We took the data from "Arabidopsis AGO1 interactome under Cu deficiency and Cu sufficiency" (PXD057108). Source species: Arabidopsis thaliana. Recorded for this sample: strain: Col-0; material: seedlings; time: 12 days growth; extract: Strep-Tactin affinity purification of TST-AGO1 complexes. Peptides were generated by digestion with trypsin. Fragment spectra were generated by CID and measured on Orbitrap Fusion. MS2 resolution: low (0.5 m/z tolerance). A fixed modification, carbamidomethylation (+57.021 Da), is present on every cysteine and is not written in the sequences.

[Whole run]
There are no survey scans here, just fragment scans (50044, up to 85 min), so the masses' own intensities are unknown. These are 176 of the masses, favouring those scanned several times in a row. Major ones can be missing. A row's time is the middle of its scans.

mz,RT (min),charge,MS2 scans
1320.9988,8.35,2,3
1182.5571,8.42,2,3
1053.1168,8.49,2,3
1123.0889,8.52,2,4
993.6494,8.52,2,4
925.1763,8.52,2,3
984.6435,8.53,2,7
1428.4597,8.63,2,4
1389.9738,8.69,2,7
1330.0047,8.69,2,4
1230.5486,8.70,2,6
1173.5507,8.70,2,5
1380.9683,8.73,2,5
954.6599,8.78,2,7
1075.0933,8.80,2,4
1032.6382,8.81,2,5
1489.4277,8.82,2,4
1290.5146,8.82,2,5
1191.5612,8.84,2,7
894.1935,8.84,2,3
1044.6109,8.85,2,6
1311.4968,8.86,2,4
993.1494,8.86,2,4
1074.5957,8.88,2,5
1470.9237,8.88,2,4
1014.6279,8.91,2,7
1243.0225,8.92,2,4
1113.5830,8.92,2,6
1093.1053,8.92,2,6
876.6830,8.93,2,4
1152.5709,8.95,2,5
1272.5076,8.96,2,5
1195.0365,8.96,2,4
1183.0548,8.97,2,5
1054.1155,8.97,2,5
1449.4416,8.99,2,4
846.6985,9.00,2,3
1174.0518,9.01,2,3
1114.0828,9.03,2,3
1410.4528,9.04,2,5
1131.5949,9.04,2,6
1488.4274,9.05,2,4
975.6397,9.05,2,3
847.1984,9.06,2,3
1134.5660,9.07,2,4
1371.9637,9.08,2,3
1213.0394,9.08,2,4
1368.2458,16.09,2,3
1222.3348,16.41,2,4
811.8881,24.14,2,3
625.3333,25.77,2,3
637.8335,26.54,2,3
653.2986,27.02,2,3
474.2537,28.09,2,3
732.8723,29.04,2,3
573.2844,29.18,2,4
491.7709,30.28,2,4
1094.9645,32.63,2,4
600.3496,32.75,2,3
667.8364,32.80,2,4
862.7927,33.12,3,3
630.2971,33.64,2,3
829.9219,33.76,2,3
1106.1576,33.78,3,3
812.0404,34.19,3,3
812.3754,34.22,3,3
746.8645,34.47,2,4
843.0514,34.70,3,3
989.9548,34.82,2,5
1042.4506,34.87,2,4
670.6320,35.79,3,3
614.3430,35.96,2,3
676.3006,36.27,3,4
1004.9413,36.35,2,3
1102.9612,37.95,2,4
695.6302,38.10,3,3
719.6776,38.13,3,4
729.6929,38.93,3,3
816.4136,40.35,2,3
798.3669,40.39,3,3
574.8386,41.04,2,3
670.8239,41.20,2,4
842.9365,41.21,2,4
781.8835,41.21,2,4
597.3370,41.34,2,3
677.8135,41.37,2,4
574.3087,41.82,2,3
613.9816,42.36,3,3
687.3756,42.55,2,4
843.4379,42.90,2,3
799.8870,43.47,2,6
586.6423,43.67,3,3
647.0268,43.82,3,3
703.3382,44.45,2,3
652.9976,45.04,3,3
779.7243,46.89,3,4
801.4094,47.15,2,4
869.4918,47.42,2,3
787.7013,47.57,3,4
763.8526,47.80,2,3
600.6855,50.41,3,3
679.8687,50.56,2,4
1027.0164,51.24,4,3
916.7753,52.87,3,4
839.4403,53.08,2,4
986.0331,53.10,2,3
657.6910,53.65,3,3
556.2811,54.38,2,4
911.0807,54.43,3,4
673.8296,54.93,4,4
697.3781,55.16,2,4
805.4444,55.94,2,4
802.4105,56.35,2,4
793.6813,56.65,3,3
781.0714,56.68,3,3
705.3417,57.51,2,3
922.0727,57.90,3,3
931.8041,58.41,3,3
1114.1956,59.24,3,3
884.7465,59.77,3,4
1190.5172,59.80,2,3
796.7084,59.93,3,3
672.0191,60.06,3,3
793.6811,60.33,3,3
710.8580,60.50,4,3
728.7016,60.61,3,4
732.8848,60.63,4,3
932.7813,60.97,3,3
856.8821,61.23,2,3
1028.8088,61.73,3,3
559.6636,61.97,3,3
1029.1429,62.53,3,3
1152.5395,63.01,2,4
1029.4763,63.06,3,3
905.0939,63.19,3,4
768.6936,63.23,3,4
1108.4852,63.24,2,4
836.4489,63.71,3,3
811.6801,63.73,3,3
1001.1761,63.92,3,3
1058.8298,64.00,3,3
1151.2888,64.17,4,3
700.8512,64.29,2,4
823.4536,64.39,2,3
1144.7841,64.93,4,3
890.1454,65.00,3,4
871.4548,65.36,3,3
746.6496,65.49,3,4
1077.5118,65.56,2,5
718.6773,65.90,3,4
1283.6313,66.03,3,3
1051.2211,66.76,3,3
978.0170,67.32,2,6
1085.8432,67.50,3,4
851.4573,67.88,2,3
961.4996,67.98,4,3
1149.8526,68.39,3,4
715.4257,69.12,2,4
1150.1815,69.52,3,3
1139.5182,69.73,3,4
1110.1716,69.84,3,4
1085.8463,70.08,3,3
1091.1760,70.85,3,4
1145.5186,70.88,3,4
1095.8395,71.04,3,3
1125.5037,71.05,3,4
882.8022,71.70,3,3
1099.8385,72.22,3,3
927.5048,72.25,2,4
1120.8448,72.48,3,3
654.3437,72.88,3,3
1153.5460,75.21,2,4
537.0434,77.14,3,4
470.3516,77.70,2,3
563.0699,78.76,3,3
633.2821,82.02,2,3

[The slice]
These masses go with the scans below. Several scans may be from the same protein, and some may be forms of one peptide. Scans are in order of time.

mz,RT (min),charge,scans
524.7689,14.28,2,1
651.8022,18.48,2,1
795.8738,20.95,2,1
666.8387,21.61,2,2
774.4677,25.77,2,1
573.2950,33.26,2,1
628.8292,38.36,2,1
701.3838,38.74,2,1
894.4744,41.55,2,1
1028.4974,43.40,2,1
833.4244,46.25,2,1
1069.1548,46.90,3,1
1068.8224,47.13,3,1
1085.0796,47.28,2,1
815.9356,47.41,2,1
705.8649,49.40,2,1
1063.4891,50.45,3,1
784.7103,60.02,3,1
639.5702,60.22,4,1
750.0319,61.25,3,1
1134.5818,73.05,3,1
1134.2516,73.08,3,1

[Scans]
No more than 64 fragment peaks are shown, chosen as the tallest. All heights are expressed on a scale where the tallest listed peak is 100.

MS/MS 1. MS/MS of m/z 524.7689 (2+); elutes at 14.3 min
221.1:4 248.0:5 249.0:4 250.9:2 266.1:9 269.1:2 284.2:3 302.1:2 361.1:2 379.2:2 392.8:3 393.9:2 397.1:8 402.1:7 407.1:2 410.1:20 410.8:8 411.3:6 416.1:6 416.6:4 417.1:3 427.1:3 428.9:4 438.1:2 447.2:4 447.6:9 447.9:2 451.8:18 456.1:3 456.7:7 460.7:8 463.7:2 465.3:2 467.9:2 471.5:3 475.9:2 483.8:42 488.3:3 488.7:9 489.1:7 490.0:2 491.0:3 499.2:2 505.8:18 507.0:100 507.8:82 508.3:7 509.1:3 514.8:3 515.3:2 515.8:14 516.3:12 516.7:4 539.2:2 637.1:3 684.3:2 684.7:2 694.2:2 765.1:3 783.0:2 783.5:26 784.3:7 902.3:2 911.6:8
Candidates:
* HQVSNQHAK - 99%
From: Proline-rich receptor-like kinase, putative (DUF1421) (At3g01560, F4J3J5)
Fragment annotation: 483.8 is y4; 783.5 is y7 +VSN; 911.6 is y8 +Q; 266.1 is b2 +HQ; 451.8 is b8 2+; 447.6 is y8-H2O 2+; 248.0 is b2-H2O; 515.8 is precursor-H2O 2+; 784.3 is y7 M+1

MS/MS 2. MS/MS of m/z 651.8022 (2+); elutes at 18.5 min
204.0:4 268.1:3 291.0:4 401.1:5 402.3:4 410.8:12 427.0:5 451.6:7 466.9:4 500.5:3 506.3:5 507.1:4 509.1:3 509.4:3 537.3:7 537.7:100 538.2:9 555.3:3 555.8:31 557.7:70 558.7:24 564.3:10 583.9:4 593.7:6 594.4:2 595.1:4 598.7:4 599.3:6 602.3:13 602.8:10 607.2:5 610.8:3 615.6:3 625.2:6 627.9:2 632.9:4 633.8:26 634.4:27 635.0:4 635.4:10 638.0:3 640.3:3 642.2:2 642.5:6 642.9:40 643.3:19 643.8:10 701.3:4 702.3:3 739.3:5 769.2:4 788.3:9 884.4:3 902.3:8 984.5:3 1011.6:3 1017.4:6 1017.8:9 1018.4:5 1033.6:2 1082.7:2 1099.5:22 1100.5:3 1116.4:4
Candidates:
* VSVDNSHGSTDGK - 99%
From: Proline-rich receptor-like kinase, putative (DUF1421) (At3g01560, F4J3J5)
Fragment annotation: 204.0 is y2 +GK; 564.3 is y6; 701.3 is y7 +H; 788.3 is y8 +S; 902.3 is y9 +N; 1017.4 is y10 +D; 1116.4 is y11 +V; 401.1 is b4; 602.3 is b6 +NS; 739.3 is b7 +H; 984.5 is b10 +GST; 1099.5 is b11 +D; 884.4 is y9-H2O; 268.1 is b3-H2O; 642.9 is precursor-H2O 2+; 1100.5 is b11 M+1

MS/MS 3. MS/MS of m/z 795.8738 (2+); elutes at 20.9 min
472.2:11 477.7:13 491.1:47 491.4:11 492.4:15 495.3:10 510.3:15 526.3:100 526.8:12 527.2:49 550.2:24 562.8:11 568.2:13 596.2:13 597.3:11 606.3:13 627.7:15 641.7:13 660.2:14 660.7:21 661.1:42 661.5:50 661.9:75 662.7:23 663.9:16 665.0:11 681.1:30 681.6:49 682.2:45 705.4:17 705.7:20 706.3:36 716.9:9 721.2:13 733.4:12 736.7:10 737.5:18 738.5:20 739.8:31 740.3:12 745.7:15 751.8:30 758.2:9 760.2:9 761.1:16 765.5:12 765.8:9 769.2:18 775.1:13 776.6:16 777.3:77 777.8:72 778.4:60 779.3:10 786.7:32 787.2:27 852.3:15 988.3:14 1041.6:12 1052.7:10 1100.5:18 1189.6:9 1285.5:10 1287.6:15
Candidates:
* VSVDNSHGSTDGKMR picked at isotope +1 - 35%
From: Proline-rich receptor-like kinase, putative (DUF1421) (At3g01560, F4J3J5), if the peptide is right
Fragment annotation: 491.1 is y4; 606.3 is y5 +D; 988.3 is y9; 1189.6 is y11 +NS; 1287.6 is y12-NH3; 786.7 is precursor-H2O 2+

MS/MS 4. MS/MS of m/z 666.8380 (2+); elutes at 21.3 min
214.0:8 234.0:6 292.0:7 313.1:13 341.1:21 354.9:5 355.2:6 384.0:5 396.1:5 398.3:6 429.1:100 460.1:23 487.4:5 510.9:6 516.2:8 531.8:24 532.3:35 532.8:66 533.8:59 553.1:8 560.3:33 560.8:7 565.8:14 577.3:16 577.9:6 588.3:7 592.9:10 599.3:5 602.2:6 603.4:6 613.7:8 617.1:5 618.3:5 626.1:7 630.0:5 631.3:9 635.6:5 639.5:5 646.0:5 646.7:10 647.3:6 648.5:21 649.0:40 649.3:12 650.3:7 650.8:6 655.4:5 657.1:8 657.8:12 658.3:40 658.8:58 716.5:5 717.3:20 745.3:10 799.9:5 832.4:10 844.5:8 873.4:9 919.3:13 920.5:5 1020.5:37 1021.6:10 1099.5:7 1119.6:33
Candidates:
* NVVTSDEKPESK - 99%
From: Paired amphipathic helix protein Sin3-like 3 (SNL3, O48686)
Fragment annotation: 234.0 is y2 +SK; 460.1 is y4 +PE; 588.3 is y5 +K; 717.3 is y6 +E; 832.4 is y7 +D; 919.3 is y8 +S; 1020.5 is y9 +T; 1119.6 is y10 +V; 560.3 is y10 2+; 214.0 is b2 +NV; 313.1 is b3 +V; 745.3 is b7; 873.4 is b8 +K; 1099.5 is b10 +PE; 396.1 is b4-H2O; 599.3 is b6-NH3; 657.8 is precursor-H2O 2+; 658.8 is precursor-NH3 2+; 1021.6 is y9 M+1

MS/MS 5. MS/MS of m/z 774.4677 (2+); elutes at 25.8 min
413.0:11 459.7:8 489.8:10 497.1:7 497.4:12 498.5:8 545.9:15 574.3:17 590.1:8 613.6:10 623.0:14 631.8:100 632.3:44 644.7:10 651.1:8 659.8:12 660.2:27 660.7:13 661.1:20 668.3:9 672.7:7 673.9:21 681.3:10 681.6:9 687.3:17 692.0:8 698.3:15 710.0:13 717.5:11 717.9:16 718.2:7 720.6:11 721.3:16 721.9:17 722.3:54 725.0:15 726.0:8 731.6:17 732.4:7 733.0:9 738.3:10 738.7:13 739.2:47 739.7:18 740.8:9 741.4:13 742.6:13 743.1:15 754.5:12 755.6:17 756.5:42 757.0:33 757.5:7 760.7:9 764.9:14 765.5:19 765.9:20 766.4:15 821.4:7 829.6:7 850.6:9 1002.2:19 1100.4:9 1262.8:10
Candidates:
* VSVPSVEKPKPKPR - 99%
From: Uridine 5'-monophosphate synthase (PYRE-F, Q42586)
Fragment annotation: 497.4 is y4; 722.3 is y6 +PK; 850.6 is y7 +K; 1262.8 is y11; 631.8 is y11 2+; 681.6 is y12 2+ +V; 725.0 is y13 2+ +S; 698.3 is b7; 672.7 is y12-H2O 2+; 765.5 is precursor-H2O 2+

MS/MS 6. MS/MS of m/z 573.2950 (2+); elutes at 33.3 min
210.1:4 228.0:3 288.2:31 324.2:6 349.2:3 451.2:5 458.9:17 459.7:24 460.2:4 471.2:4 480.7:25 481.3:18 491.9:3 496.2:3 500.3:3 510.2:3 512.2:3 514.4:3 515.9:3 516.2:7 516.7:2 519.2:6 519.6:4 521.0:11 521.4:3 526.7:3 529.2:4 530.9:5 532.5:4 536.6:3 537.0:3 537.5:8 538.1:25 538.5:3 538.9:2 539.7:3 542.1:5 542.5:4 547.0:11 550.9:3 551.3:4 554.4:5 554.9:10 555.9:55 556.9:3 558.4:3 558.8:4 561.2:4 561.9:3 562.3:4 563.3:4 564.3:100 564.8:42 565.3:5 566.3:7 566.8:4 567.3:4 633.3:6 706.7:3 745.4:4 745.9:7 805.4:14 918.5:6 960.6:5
Candidates:
* QVIGDNGLDSK - 95%
From: Proline-rich receptor-like kinase, putative (DUF1421) (At3g01560, F4J3J5)
Fragment annotation: 349.2 is y3 +DSK; 519.2 is y5 +GL; 633.3 is y6 +N; 805.4 is y8 +GD; 918.5 is y9 +I; 459.7 is y9 2+; 228.0 is b2 +QV; 210.1 is b2-H2O; 324.2 is b3-NH3; 496.2 is b5-NH3; 564.3 is precursor-H2O 2+

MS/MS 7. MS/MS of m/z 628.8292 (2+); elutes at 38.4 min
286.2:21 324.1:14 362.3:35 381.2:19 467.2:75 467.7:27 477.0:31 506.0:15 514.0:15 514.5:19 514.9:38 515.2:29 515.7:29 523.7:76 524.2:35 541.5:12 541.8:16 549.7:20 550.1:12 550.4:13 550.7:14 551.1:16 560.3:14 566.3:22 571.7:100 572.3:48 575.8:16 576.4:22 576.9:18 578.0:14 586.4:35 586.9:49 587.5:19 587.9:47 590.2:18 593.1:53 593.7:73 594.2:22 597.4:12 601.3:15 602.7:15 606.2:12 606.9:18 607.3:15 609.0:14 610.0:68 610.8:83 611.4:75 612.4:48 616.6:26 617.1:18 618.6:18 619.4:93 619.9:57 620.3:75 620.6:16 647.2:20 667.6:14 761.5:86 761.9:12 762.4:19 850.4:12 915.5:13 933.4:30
Candidates:
* [-17.0265]-QVIGDNGLDSKK - 99%
From: Proline-rich receptor-like kinase, putative (DUF1421) (At3g01560, F4J3J5)
Fragment annotation: 362.3 is y3 +SKK; 590.2 is y5 +LD; 761.5 is y7 +NG; 933.4 is y9 +GD; 467.2 is y9 2+; 523.7 is y10 2+ +I; 324.1 is b3 +[-17.0265]-QVI; 381.2 is b4 +G; 915.5 is y9-H2O; 619.9 is precursor-H2O 2+

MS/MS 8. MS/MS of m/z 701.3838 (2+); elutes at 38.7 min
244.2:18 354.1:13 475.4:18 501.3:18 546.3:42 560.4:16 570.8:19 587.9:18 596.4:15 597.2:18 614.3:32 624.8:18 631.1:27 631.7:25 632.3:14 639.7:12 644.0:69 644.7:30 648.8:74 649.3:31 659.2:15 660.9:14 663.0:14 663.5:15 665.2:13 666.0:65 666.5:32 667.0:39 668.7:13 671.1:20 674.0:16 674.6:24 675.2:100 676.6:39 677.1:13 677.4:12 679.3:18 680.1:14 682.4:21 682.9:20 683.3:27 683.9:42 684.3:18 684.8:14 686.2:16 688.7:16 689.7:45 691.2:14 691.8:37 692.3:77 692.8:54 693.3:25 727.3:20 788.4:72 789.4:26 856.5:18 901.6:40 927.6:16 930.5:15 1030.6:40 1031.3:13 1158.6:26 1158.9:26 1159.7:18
Candidates:
* DKQEILEAQLSK - 99%
From: Proline-rich receptor-like kinase, putative (DUF1421) (At3g01560, F4J3J5)
Fragment annotation: 475.4 is y4; 546.3 is y5 +A; 675.2 is y6 +E; 788.4 is y7 +L; 901.6 is y8 +I; 1030.6 is y9 +E; 1158.6 is y10 +Q; 644.0 is y11 2+ +K; 244.2 is b2 +DK; 501.3 is b4 +QE; 614.3 is b5 +I; 727.3 is b6 +L; 856.5 is b7 +E; 927.6 is b8 +A; 354.1 is b3-H2O; 596.4 is b5-H2O; 597.2 is b5-NH3; 692.3 is precursor-H2O 2+; 789.4 is y7 M+1

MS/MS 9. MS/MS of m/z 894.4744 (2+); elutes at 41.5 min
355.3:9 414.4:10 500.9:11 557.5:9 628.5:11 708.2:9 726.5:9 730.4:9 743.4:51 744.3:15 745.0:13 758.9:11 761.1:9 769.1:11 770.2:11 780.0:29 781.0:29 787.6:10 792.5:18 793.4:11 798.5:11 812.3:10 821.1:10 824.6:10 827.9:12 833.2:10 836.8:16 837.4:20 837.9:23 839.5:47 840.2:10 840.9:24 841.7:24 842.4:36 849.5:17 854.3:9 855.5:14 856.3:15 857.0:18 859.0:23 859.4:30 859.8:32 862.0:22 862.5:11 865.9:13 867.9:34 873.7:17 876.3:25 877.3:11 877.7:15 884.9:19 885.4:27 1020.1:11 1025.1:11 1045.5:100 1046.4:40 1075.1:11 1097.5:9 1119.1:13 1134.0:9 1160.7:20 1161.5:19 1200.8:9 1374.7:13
Candidates:
* SVKVTIDPGVDNSDTLK - 90%
From: Chaperone protein dnaJ GFA2, mitochondrial (GFA2, Q8GWW8)
Fragment annotation: 792.5 is y7; 1045.5 is y10 +PGV; 1160.7 is y11 +D; 1374.7 is y13 +TI; 414.4 is b4; 628.5 is b6 +TI; 743.4 is b7 +D; 842.4 is y16-H2O 2+; 726.5 is b7-NH3; 885.4 is precursor-H2O 2+; 744.3 is b7 M+1; 793.4 is y7 M+1; 1046.4 is y10 M+1

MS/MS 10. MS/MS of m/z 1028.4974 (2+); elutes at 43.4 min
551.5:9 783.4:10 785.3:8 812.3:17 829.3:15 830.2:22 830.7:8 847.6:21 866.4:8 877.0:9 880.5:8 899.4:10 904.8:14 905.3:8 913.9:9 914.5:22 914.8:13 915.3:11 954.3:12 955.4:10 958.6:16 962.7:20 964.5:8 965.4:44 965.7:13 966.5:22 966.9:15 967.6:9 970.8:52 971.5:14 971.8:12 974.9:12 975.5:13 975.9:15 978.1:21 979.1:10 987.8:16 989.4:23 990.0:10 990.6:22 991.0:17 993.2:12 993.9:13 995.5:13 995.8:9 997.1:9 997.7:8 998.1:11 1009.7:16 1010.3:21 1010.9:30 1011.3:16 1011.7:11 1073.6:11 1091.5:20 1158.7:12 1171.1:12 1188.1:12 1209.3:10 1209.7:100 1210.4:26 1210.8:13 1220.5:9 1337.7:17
Candidates:
* VLQTYNGAPM[+15.9949]PSTEQTFR - 90%
From: Polyadenylate-binding protein RBP45A (RBP45A, Q9FPJ8)
Fragment annotation: 551.5 is y4; 965.4 is y8; 1209.7 is y10 +PM[+15.9949]; 1337.7 is y12 +GA; 847.6 is b8; 1091.5 is b10 +PM[+15.9949]; 1073.6 is b10-H2O

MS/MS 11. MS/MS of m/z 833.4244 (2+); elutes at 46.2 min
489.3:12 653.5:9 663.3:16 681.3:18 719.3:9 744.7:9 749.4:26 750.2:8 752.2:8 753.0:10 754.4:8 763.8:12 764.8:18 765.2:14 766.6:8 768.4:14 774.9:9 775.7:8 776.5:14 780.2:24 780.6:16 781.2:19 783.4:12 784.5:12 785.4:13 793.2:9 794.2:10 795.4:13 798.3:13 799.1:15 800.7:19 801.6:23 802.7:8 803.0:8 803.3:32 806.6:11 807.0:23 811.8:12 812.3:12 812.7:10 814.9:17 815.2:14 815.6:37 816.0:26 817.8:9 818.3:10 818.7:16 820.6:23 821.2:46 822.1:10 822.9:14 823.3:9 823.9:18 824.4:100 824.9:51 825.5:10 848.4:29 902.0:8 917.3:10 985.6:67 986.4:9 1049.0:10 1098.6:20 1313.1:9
Candidates:
* HTDTLLHVMEGVSAR - 99%
From: Proline-rich receptor-like kinase, putative (DUF1421) (At3g01560, F4J3J5)
Fragment annotation: 489.3 is y5; 749.4 is y7 +ME; 848.4 is y8 +V; 985.6 is y9 +H; 1098.6 is y10 +L; 681.3 is b6; 663.3 is b6-H2O; 824.4 is precursor-H2O 2+

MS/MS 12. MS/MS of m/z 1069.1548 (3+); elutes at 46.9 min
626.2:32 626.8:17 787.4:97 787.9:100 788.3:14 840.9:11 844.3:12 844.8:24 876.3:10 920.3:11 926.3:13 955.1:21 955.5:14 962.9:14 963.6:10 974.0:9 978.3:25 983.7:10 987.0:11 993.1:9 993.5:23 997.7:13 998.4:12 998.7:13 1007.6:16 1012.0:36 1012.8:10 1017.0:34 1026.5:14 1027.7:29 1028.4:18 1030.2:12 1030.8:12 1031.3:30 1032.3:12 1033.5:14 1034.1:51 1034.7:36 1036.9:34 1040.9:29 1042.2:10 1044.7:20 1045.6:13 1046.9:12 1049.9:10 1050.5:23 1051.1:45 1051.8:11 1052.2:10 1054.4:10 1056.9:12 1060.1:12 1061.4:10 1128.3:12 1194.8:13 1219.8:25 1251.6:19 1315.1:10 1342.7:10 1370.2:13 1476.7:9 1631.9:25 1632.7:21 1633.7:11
Candidates:
* QQPPAGSTPSQQFYNPPQPQPSM[+15.9949]YDGAGGR picked at isotope +1 - 40%
* QQPPAGSTPSQQFYN[+0.9840]PPQPQPSM[+15.9949]YDGAGGR - 10%
From: Proline-rich receptor-like kinase, putative (DUF1421) (At3g01560, F4J3J5), if the peptide is right
Fragment annotation for the leading candidate: 1026.5 is y10; 1251.6 is y12 +PQ; 626.2 is y12 2+; 1476.7 is y14 +PQ; 787.4 is y15 2+ +P; 844.8 is y16 2+ +N; 926.3 is y17 2+ +Y; 1219.8 is y22 2+; 1061.4 is b11-H2O; 1017.0 is b19-H2O 2+

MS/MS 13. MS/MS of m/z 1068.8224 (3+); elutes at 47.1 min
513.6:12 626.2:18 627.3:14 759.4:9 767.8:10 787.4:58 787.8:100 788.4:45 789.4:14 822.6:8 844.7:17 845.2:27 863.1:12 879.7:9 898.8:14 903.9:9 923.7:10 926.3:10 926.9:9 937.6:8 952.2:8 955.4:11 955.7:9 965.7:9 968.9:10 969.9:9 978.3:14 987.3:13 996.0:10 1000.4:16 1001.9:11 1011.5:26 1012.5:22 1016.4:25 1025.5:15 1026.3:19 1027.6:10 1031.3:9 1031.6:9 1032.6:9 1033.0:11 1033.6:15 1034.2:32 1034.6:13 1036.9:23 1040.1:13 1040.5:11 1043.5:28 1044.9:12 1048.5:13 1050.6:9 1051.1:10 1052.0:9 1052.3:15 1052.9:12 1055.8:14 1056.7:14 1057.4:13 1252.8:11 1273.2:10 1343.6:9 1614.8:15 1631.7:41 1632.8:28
Candidates:
* QQPPAGSTPSQQFYNPPQPQPSM[+15.9949]YDGAGGR - 60%
From: Proline-rich receptor-like kinase, putative (DUF1421) (At3g01560, F4J3J5), if the peptide is right
Fragment annotation: 787.8 is y15 2+; 844.7 is y16 2+ +N; 926.3 is y17 2+ +Y; 1631.7 is b15; 1026.3 is b19 2+ or y10; 1632.8 is b15 M+1

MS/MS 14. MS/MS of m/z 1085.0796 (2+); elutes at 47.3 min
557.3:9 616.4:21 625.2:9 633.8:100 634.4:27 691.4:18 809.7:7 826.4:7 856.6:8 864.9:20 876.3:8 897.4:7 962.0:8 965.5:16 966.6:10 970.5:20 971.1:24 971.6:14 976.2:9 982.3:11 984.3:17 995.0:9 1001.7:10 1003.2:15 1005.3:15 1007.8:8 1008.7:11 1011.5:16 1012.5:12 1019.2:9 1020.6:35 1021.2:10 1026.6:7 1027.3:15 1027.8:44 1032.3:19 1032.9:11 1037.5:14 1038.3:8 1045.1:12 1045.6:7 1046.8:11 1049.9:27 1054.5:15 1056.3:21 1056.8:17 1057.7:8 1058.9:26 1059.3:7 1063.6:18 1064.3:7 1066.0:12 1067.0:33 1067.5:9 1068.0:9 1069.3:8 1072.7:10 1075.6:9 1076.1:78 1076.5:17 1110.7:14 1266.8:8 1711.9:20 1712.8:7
Candidates:
* EVIVPSYDFHPIRPTTAAR - 95%
From: Proline-rich receptor-like kinase, putative (DUF1421) (At3g01560, F4J3J5)
Fragment annotation: 616.4 is y6; 1266.8 is y11; 633.8 is y11 2+; 691.4 is y12 2+ +D; 864.9 is y15 2+ +PSY; 971.1 is y17 2+ +IV; 1020.6 is y18 2+ +V; 965.5 is y9-NH3; 1711.9 is y15-NH3; 962.0 is y17-H2O 2+; 1076.1 is precursor-H2O 2+; 966.6 is y9-NH3 M+1; 1712.8 is y15-NH3 M+1

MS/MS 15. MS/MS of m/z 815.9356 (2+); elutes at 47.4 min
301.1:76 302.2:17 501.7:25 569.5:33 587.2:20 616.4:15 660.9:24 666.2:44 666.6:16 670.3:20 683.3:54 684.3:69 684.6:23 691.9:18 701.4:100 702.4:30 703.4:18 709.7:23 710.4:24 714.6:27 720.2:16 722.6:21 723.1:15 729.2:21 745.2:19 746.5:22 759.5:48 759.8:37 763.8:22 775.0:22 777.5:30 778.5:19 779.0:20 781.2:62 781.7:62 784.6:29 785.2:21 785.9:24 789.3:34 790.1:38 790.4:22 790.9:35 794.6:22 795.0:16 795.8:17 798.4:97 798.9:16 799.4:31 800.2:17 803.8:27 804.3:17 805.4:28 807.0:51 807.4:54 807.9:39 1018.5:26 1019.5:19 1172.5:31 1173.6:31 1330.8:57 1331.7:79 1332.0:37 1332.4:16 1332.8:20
Candidates:
* LVVFPNPYREDPGK - 98%
From: Protein YIP4a (YIP4A, O64614) (or a close relative)
Fragment annotation: 301.1 is y3 +PGK; 701.4 is y6 +RED; 1172.5 is y10; 759.5 is y13 2+ +VVF; 670.3 is b6; 1330.8 is b11; 714.6 is b12 2+ +P; 807.0 is precursor-H2O 2+; 702.4 is y6 M+1

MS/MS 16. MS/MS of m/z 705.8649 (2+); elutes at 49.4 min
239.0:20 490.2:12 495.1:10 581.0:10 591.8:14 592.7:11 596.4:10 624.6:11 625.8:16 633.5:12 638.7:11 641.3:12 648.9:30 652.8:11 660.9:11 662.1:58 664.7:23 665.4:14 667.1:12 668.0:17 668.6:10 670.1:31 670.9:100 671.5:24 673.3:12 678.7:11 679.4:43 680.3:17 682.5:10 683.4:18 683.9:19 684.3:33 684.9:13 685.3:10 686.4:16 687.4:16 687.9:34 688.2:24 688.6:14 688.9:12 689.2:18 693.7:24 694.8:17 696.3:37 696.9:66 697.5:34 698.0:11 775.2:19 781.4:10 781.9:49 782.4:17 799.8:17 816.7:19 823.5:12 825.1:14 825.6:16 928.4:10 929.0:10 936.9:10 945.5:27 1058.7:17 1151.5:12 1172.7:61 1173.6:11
Candidates:
* THNLENLVDDLK - 99%
From: Proline-rich receptor-like kinase, putative (DUF1421) (At3g01560, F4J3J5)
Fragment annotation: 490.2 is y4; 816.7 is y7 +NLV; 945.5 is y8 +E; 1058.7 is y9 +L; 1172.7 is y10 +N; 239.0 is b2 +TH; 1151.5 is b10; 696.9 is precursor-H2O 2+; 1173.6 is y10 M+1

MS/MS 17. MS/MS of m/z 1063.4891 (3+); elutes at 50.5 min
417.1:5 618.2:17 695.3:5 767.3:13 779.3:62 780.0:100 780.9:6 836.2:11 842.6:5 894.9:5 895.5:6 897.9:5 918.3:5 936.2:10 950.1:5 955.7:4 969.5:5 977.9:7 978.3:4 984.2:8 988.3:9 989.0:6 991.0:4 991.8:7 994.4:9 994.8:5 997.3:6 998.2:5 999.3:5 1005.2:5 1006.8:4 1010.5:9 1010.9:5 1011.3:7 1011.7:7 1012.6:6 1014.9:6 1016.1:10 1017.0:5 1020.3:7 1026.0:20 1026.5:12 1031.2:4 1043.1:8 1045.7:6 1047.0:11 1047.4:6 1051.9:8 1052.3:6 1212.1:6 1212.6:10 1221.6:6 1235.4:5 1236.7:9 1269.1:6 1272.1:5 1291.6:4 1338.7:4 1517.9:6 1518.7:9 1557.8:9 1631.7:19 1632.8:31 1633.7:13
Candidates:
* QQPPAGSTPSQQFYNPPQPQPSMYDGAGGR - 90%
From: Proline-rich receptor-like kinase, putative (DUF1421) (At3g01560, F4J3J5)
Fragment annotation: 417.1 is y5; 695.3 is y7 +YD; 1010.5 is y10 +PSM; 1235.4 is y12 +PQ; 618.2 is y12 2+; 1557.8 is y15 +PPQ; 779.3 is y15 2+; 836.2 is y16 2+ +N; 991.8 is y18 2+ +FY; 767.3 is b8; 1517.9 is b14; 1631.7 is b15 +N; 1026.0 is b19 2+

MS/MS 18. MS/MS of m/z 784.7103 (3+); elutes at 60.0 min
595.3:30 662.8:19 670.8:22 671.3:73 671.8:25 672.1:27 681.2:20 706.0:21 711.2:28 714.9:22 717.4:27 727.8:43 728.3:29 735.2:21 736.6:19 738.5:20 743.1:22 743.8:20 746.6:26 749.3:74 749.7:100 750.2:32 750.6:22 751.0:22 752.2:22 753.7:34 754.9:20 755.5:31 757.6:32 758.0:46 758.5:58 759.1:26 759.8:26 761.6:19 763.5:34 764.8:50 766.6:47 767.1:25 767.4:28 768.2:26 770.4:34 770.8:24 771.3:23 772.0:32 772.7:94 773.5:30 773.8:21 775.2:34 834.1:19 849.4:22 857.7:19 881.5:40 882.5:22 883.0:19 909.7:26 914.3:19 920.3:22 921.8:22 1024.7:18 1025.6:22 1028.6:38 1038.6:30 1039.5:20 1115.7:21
Candidates:
* [-17.0265]-QRELLEEFSKAEQGEYEQR - 99%
From: Chaperone protein dnaJ GFA2, mitochondrial (GFA2, Q8GWW8)
Fragment annotation: 595.3 is y4; 1038.6 is y8; 662.8 is y11 2+ +SKA; 736.6 is y12 2+ +F; 881.5 is b7; 1028.6 is b8 +F; 1115.7 is b9 +S; 1025.6 is b17 2+; 882.5 is b7 M+1; 1039.5 is y8 M+1

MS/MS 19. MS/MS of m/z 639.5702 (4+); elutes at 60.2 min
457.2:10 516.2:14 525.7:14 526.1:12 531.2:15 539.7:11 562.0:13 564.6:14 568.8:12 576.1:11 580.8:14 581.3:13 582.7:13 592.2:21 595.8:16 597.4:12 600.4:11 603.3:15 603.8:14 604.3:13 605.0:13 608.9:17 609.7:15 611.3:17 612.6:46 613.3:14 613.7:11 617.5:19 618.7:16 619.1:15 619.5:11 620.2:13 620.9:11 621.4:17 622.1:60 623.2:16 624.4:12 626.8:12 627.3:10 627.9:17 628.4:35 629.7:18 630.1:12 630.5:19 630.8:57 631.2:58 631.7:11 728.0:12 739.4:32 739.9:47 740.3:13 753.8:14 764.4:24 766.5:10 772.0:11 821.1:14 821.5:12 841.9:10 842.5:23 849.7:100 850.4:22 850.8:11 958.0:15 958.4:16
Candidates:
* NKLTGQSEGYGFIEFVSHSVAER - 90%
From: Polyadenylate-binding protein RBP45A (RBP45A, Q9FPJ8)
Fragment annotation: 739.9 is y13 2+; 821.1 is y14 2+ +Y; 849.7 is y15 2+ +G; 457.2 is b4 or y4-NH3

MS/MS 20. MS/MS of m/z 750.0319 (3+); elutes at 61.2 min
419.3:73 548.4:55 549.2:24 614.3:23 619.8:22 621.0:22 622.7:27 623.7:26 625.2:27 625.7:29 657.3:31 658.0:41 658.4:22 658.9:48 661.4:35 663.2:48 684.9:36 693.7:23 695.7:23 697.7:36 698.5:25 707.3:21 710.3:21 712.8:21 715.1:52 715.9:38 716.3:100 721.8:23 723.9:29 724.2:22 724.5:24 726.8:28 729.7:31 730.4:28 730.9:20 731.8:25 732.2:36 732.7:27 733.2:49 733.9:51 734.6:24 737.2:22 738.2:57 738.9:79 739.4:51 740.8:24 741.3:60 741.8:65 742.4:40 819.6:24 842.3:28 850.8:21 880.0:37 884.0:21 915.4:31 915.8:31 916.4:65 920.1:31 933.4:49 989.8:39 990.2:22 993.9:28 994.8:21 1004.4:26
Candidates:
* DFPLSHGQTNFANASLEFPR - 90%
From: Protein NEDD1 (NEDD1, B3H5K9)
Fragment annotation: 419.3 is y3 +FPR; 548.4 is y4 +E; 661.4 is y5 +L; 819.6 is y7 +AS; 933.4 is y8 +N; 1004.4 is y9 +A; 993.9 is y18 2+; 622.7 is b11 2+; 850.8 is b16 2+; 915.8 is b17 2+ +E; 730.4 is y6-H2O

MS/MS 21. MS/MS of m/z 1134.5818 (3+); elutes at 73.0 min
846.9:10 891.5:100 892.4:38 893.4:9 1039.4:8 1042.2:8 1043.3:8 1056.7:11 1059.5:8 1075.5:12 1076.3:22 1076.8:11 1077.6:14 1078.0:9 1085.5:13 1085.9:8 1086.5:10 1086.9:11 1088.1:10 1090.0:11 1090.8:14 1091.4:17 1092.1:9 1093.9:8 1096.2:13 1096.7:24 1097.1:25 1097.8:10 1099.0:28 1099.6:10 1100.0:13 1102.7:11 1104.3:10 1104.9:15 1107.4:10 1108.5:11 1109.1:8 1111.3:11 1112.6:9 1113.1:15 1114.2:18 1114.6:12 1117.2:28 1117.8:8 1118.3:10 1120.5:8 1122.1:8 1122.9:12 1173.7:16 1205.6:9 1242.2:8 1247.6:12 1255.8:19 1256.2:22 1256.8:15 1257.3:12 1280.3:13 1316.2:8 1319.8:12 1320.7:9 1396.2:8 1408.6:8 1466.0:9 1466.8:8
Candidates:
* KLTENGQAVDLNVVLDKLMN[+0.9840]EGGAPPGGFFGGR - 55%
* KLTENGQAVDLN[+0.9840]VVLDKLMNEGGAPPGGFFGGR - 25%
From: Proline-rich receptor-like kinase, putative (DUF1421) (At3g01560, F4J3J5), if the peptide is right
Fragment annotation for the leading candidate: 891.5 is y9; 1205.6 is y13; 1117.2 is y22 2+; 1173.7 is y23 2+ +L; 1316.2 is y26 2+ +AVD; 1466.0 is y29 2+ +NGQ; 1056.7 is b10; 1099.0 is b20 2+; 1256.2 is b24 2+; 1085.9 is y32-H2O 3+; 1039.4 is b10-NH3; 892.4 is y9 M+1

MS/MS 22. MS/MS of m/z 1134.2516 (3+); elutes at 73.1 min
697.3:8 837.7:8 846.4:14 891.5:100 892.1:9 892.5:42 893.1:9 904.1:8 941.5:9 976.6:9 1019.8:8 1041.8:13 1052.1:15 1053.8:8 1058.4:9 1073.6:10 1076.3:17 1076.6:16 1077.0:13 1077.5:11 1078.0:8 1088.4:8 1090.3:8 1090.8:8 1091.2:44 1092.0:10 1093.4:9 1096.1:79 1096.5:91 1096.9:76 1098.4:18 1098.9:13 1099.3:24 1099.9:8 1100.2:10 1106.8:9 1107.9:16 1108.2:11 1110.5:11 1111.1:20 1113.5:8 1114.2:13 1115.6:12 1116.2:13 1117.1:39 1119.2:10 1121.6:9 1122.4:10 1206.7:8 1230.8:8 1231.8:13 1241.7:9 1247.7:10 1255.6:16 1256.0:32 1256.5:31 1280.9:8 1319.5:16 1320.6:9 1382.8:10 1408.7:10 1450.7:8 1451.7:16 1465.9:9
Candidates:
* KLTENGQAVDLNVVLDKLMNEGGAPPGGFFGGR - 90%
From: Proline-rich receptor-like kinase, putative (DUF1421) (At3g01560, F4J3J5)
Fragment annotation: 697.3 is y7; 891.5 is y9 +PP; 1076.6 is y12 +GGA; 1319.5 is y14 +NE; 1450.7 is y15 +M; 904.1 is y18 2+ +DKL; 1230.8 is y24 2+; 941.5 is b9; 1382.8 is b13; 1041.8 is b19 2+; 1098.9 is b20 2+ +N; 1256.0 is b24 2+; 846.4 is y17 2+ or b16-H2O 2+; 1320.6 is y14 M+1

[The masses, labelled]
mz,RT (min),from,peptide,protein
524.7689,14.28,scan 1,HQVSNQHAK,"Proline-rich receptor-like kinase, putative (DUF1421) (F4J3J5)"
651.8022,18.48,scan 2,VSVDNSHGSTDGK,"Proline-rich receptor-like kinase, putative (DUF1421) (F4J3J5)"
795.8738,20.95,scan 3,VSVDNSHGSTDGKMR picked at isotope +1 (only a guess),"Proline-rich receptor-like kinase, putative (DUF1421) (F4J3J5), if the peptide is right"
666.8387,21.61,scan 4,NVVTSDEKPESK,SNL3
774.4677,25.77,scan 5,VSVPSVEKPKPKPR,PYRE-F
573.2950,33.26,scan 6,QVIGDNGLDSK,"Proline-rich receptor-like kinase, putative (DUF1421) (F4J3J5)"
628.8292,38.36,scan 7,[-17.0265]-QVIGDNGLDSKK,"Proline-rich receptor-like kinase, putative (DUF1421) (F4J3J5)"
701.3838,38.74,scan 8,DKQEILEAQLSK,"Proline-rich receptor-like kinase, putative (DUF1421) (F4J3J5)"
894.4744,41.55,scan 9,SVKVTIDPGVDNSDTLK,GFA2
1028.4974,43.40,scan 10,VLQTYNGAPM[+15.9949]PSTEQTFR,RBP45A
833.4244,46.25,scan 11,HTDTLLHVMEGVSAR,"Proline-rich receptor-like kinase, putative (DUF1421) (F4J3J5)"
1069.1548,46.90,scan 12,QQPPAGSTPSQQFYNPPQPQPSM[+15.9949]YDGAGGR picked at isotope +1 (only a guess),"Proline-rich receptor-like kinase, putative (DUF1421) (F4J3J5), if the peptide is right"
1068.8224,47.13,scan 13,QQPPAGSTPSQQFYNPPQPQPSM[+15.9949]YDGAGGR (uncertain),"Proline-rich receptor-like kinase, putative (DUF1421) (F4J3J5), if the peptide is right"
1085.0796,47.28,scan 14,EVIVPSYDFHPIRPTTAAR,"Proline-rich receptor-like kinase, putative (DUF1421) (F4J3J5)"
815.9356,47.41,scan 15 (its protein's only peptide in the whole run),LVVFPNPYREDPGK,YIP4A (or a close relative) (rests on one peptide)
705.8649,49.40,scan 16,THNLENLVDDLK,"Proline-rich receptor-like kinase, putative (DUF1421) (F4J3J5)"
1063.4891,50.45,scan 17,QQPPAGSTPSQQFYNPPQPQPSMYDGAGGR,"Proline-rich receptor-like kinase, putative (DUF1421) (F4J3J5)"
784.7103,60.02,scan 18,[-17.0265]-QRELLEEFSKAEQGEYEQR,GFA2
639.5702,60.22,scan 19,NKLTGQSEGYGFIEFVSHSVAER,RBP45A
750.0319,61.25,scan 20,DFPLSHGQTNFANASLEFPR,NEDD1
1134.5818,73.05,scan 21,KLTENGQAVDLNVVLDKLMN[+0.9840]EGGAPPGGFFGGR (uncertain),"Proline-rich receptor-like kinase, putative (DUF1421) (F4J3J5), if the peptide is right"
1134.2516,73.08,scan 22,KLTENGQAVDLNVVLDKLMNEGGAPPGGFFGGR,"Proline-rich receptor-like kinase, putative (DUF1421) (F4J3J5)"

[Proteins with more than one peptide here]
- Scans 1, 2, 6, 7, 8, 11, 14, 16, 17 and 22: 10 peptides of Proline-rich receptor-like kinase, putative (DUF1421) (At3g01560, F4J3J5). These scans cover residues 41-71, 141-155, 163-187, 207-227, 355-384 and 479-511 of its 511 residues. Scans 3, 12, 13 and 21 may belong here too.
- Scans 9 and 18: 2 peptides of Chaperone protein dnaJ GFA2, mitochondrial (GFA2, Q8GWW8). These scans cover residues 305-321 and 431-449 of its 456 residues.
- Scans 10 and 19: 2 peptides of Polyadenylate-binding protein RBP45A (RBP45A, Q9FPJ8). These scans cover residues 94-134 of its 387 residues.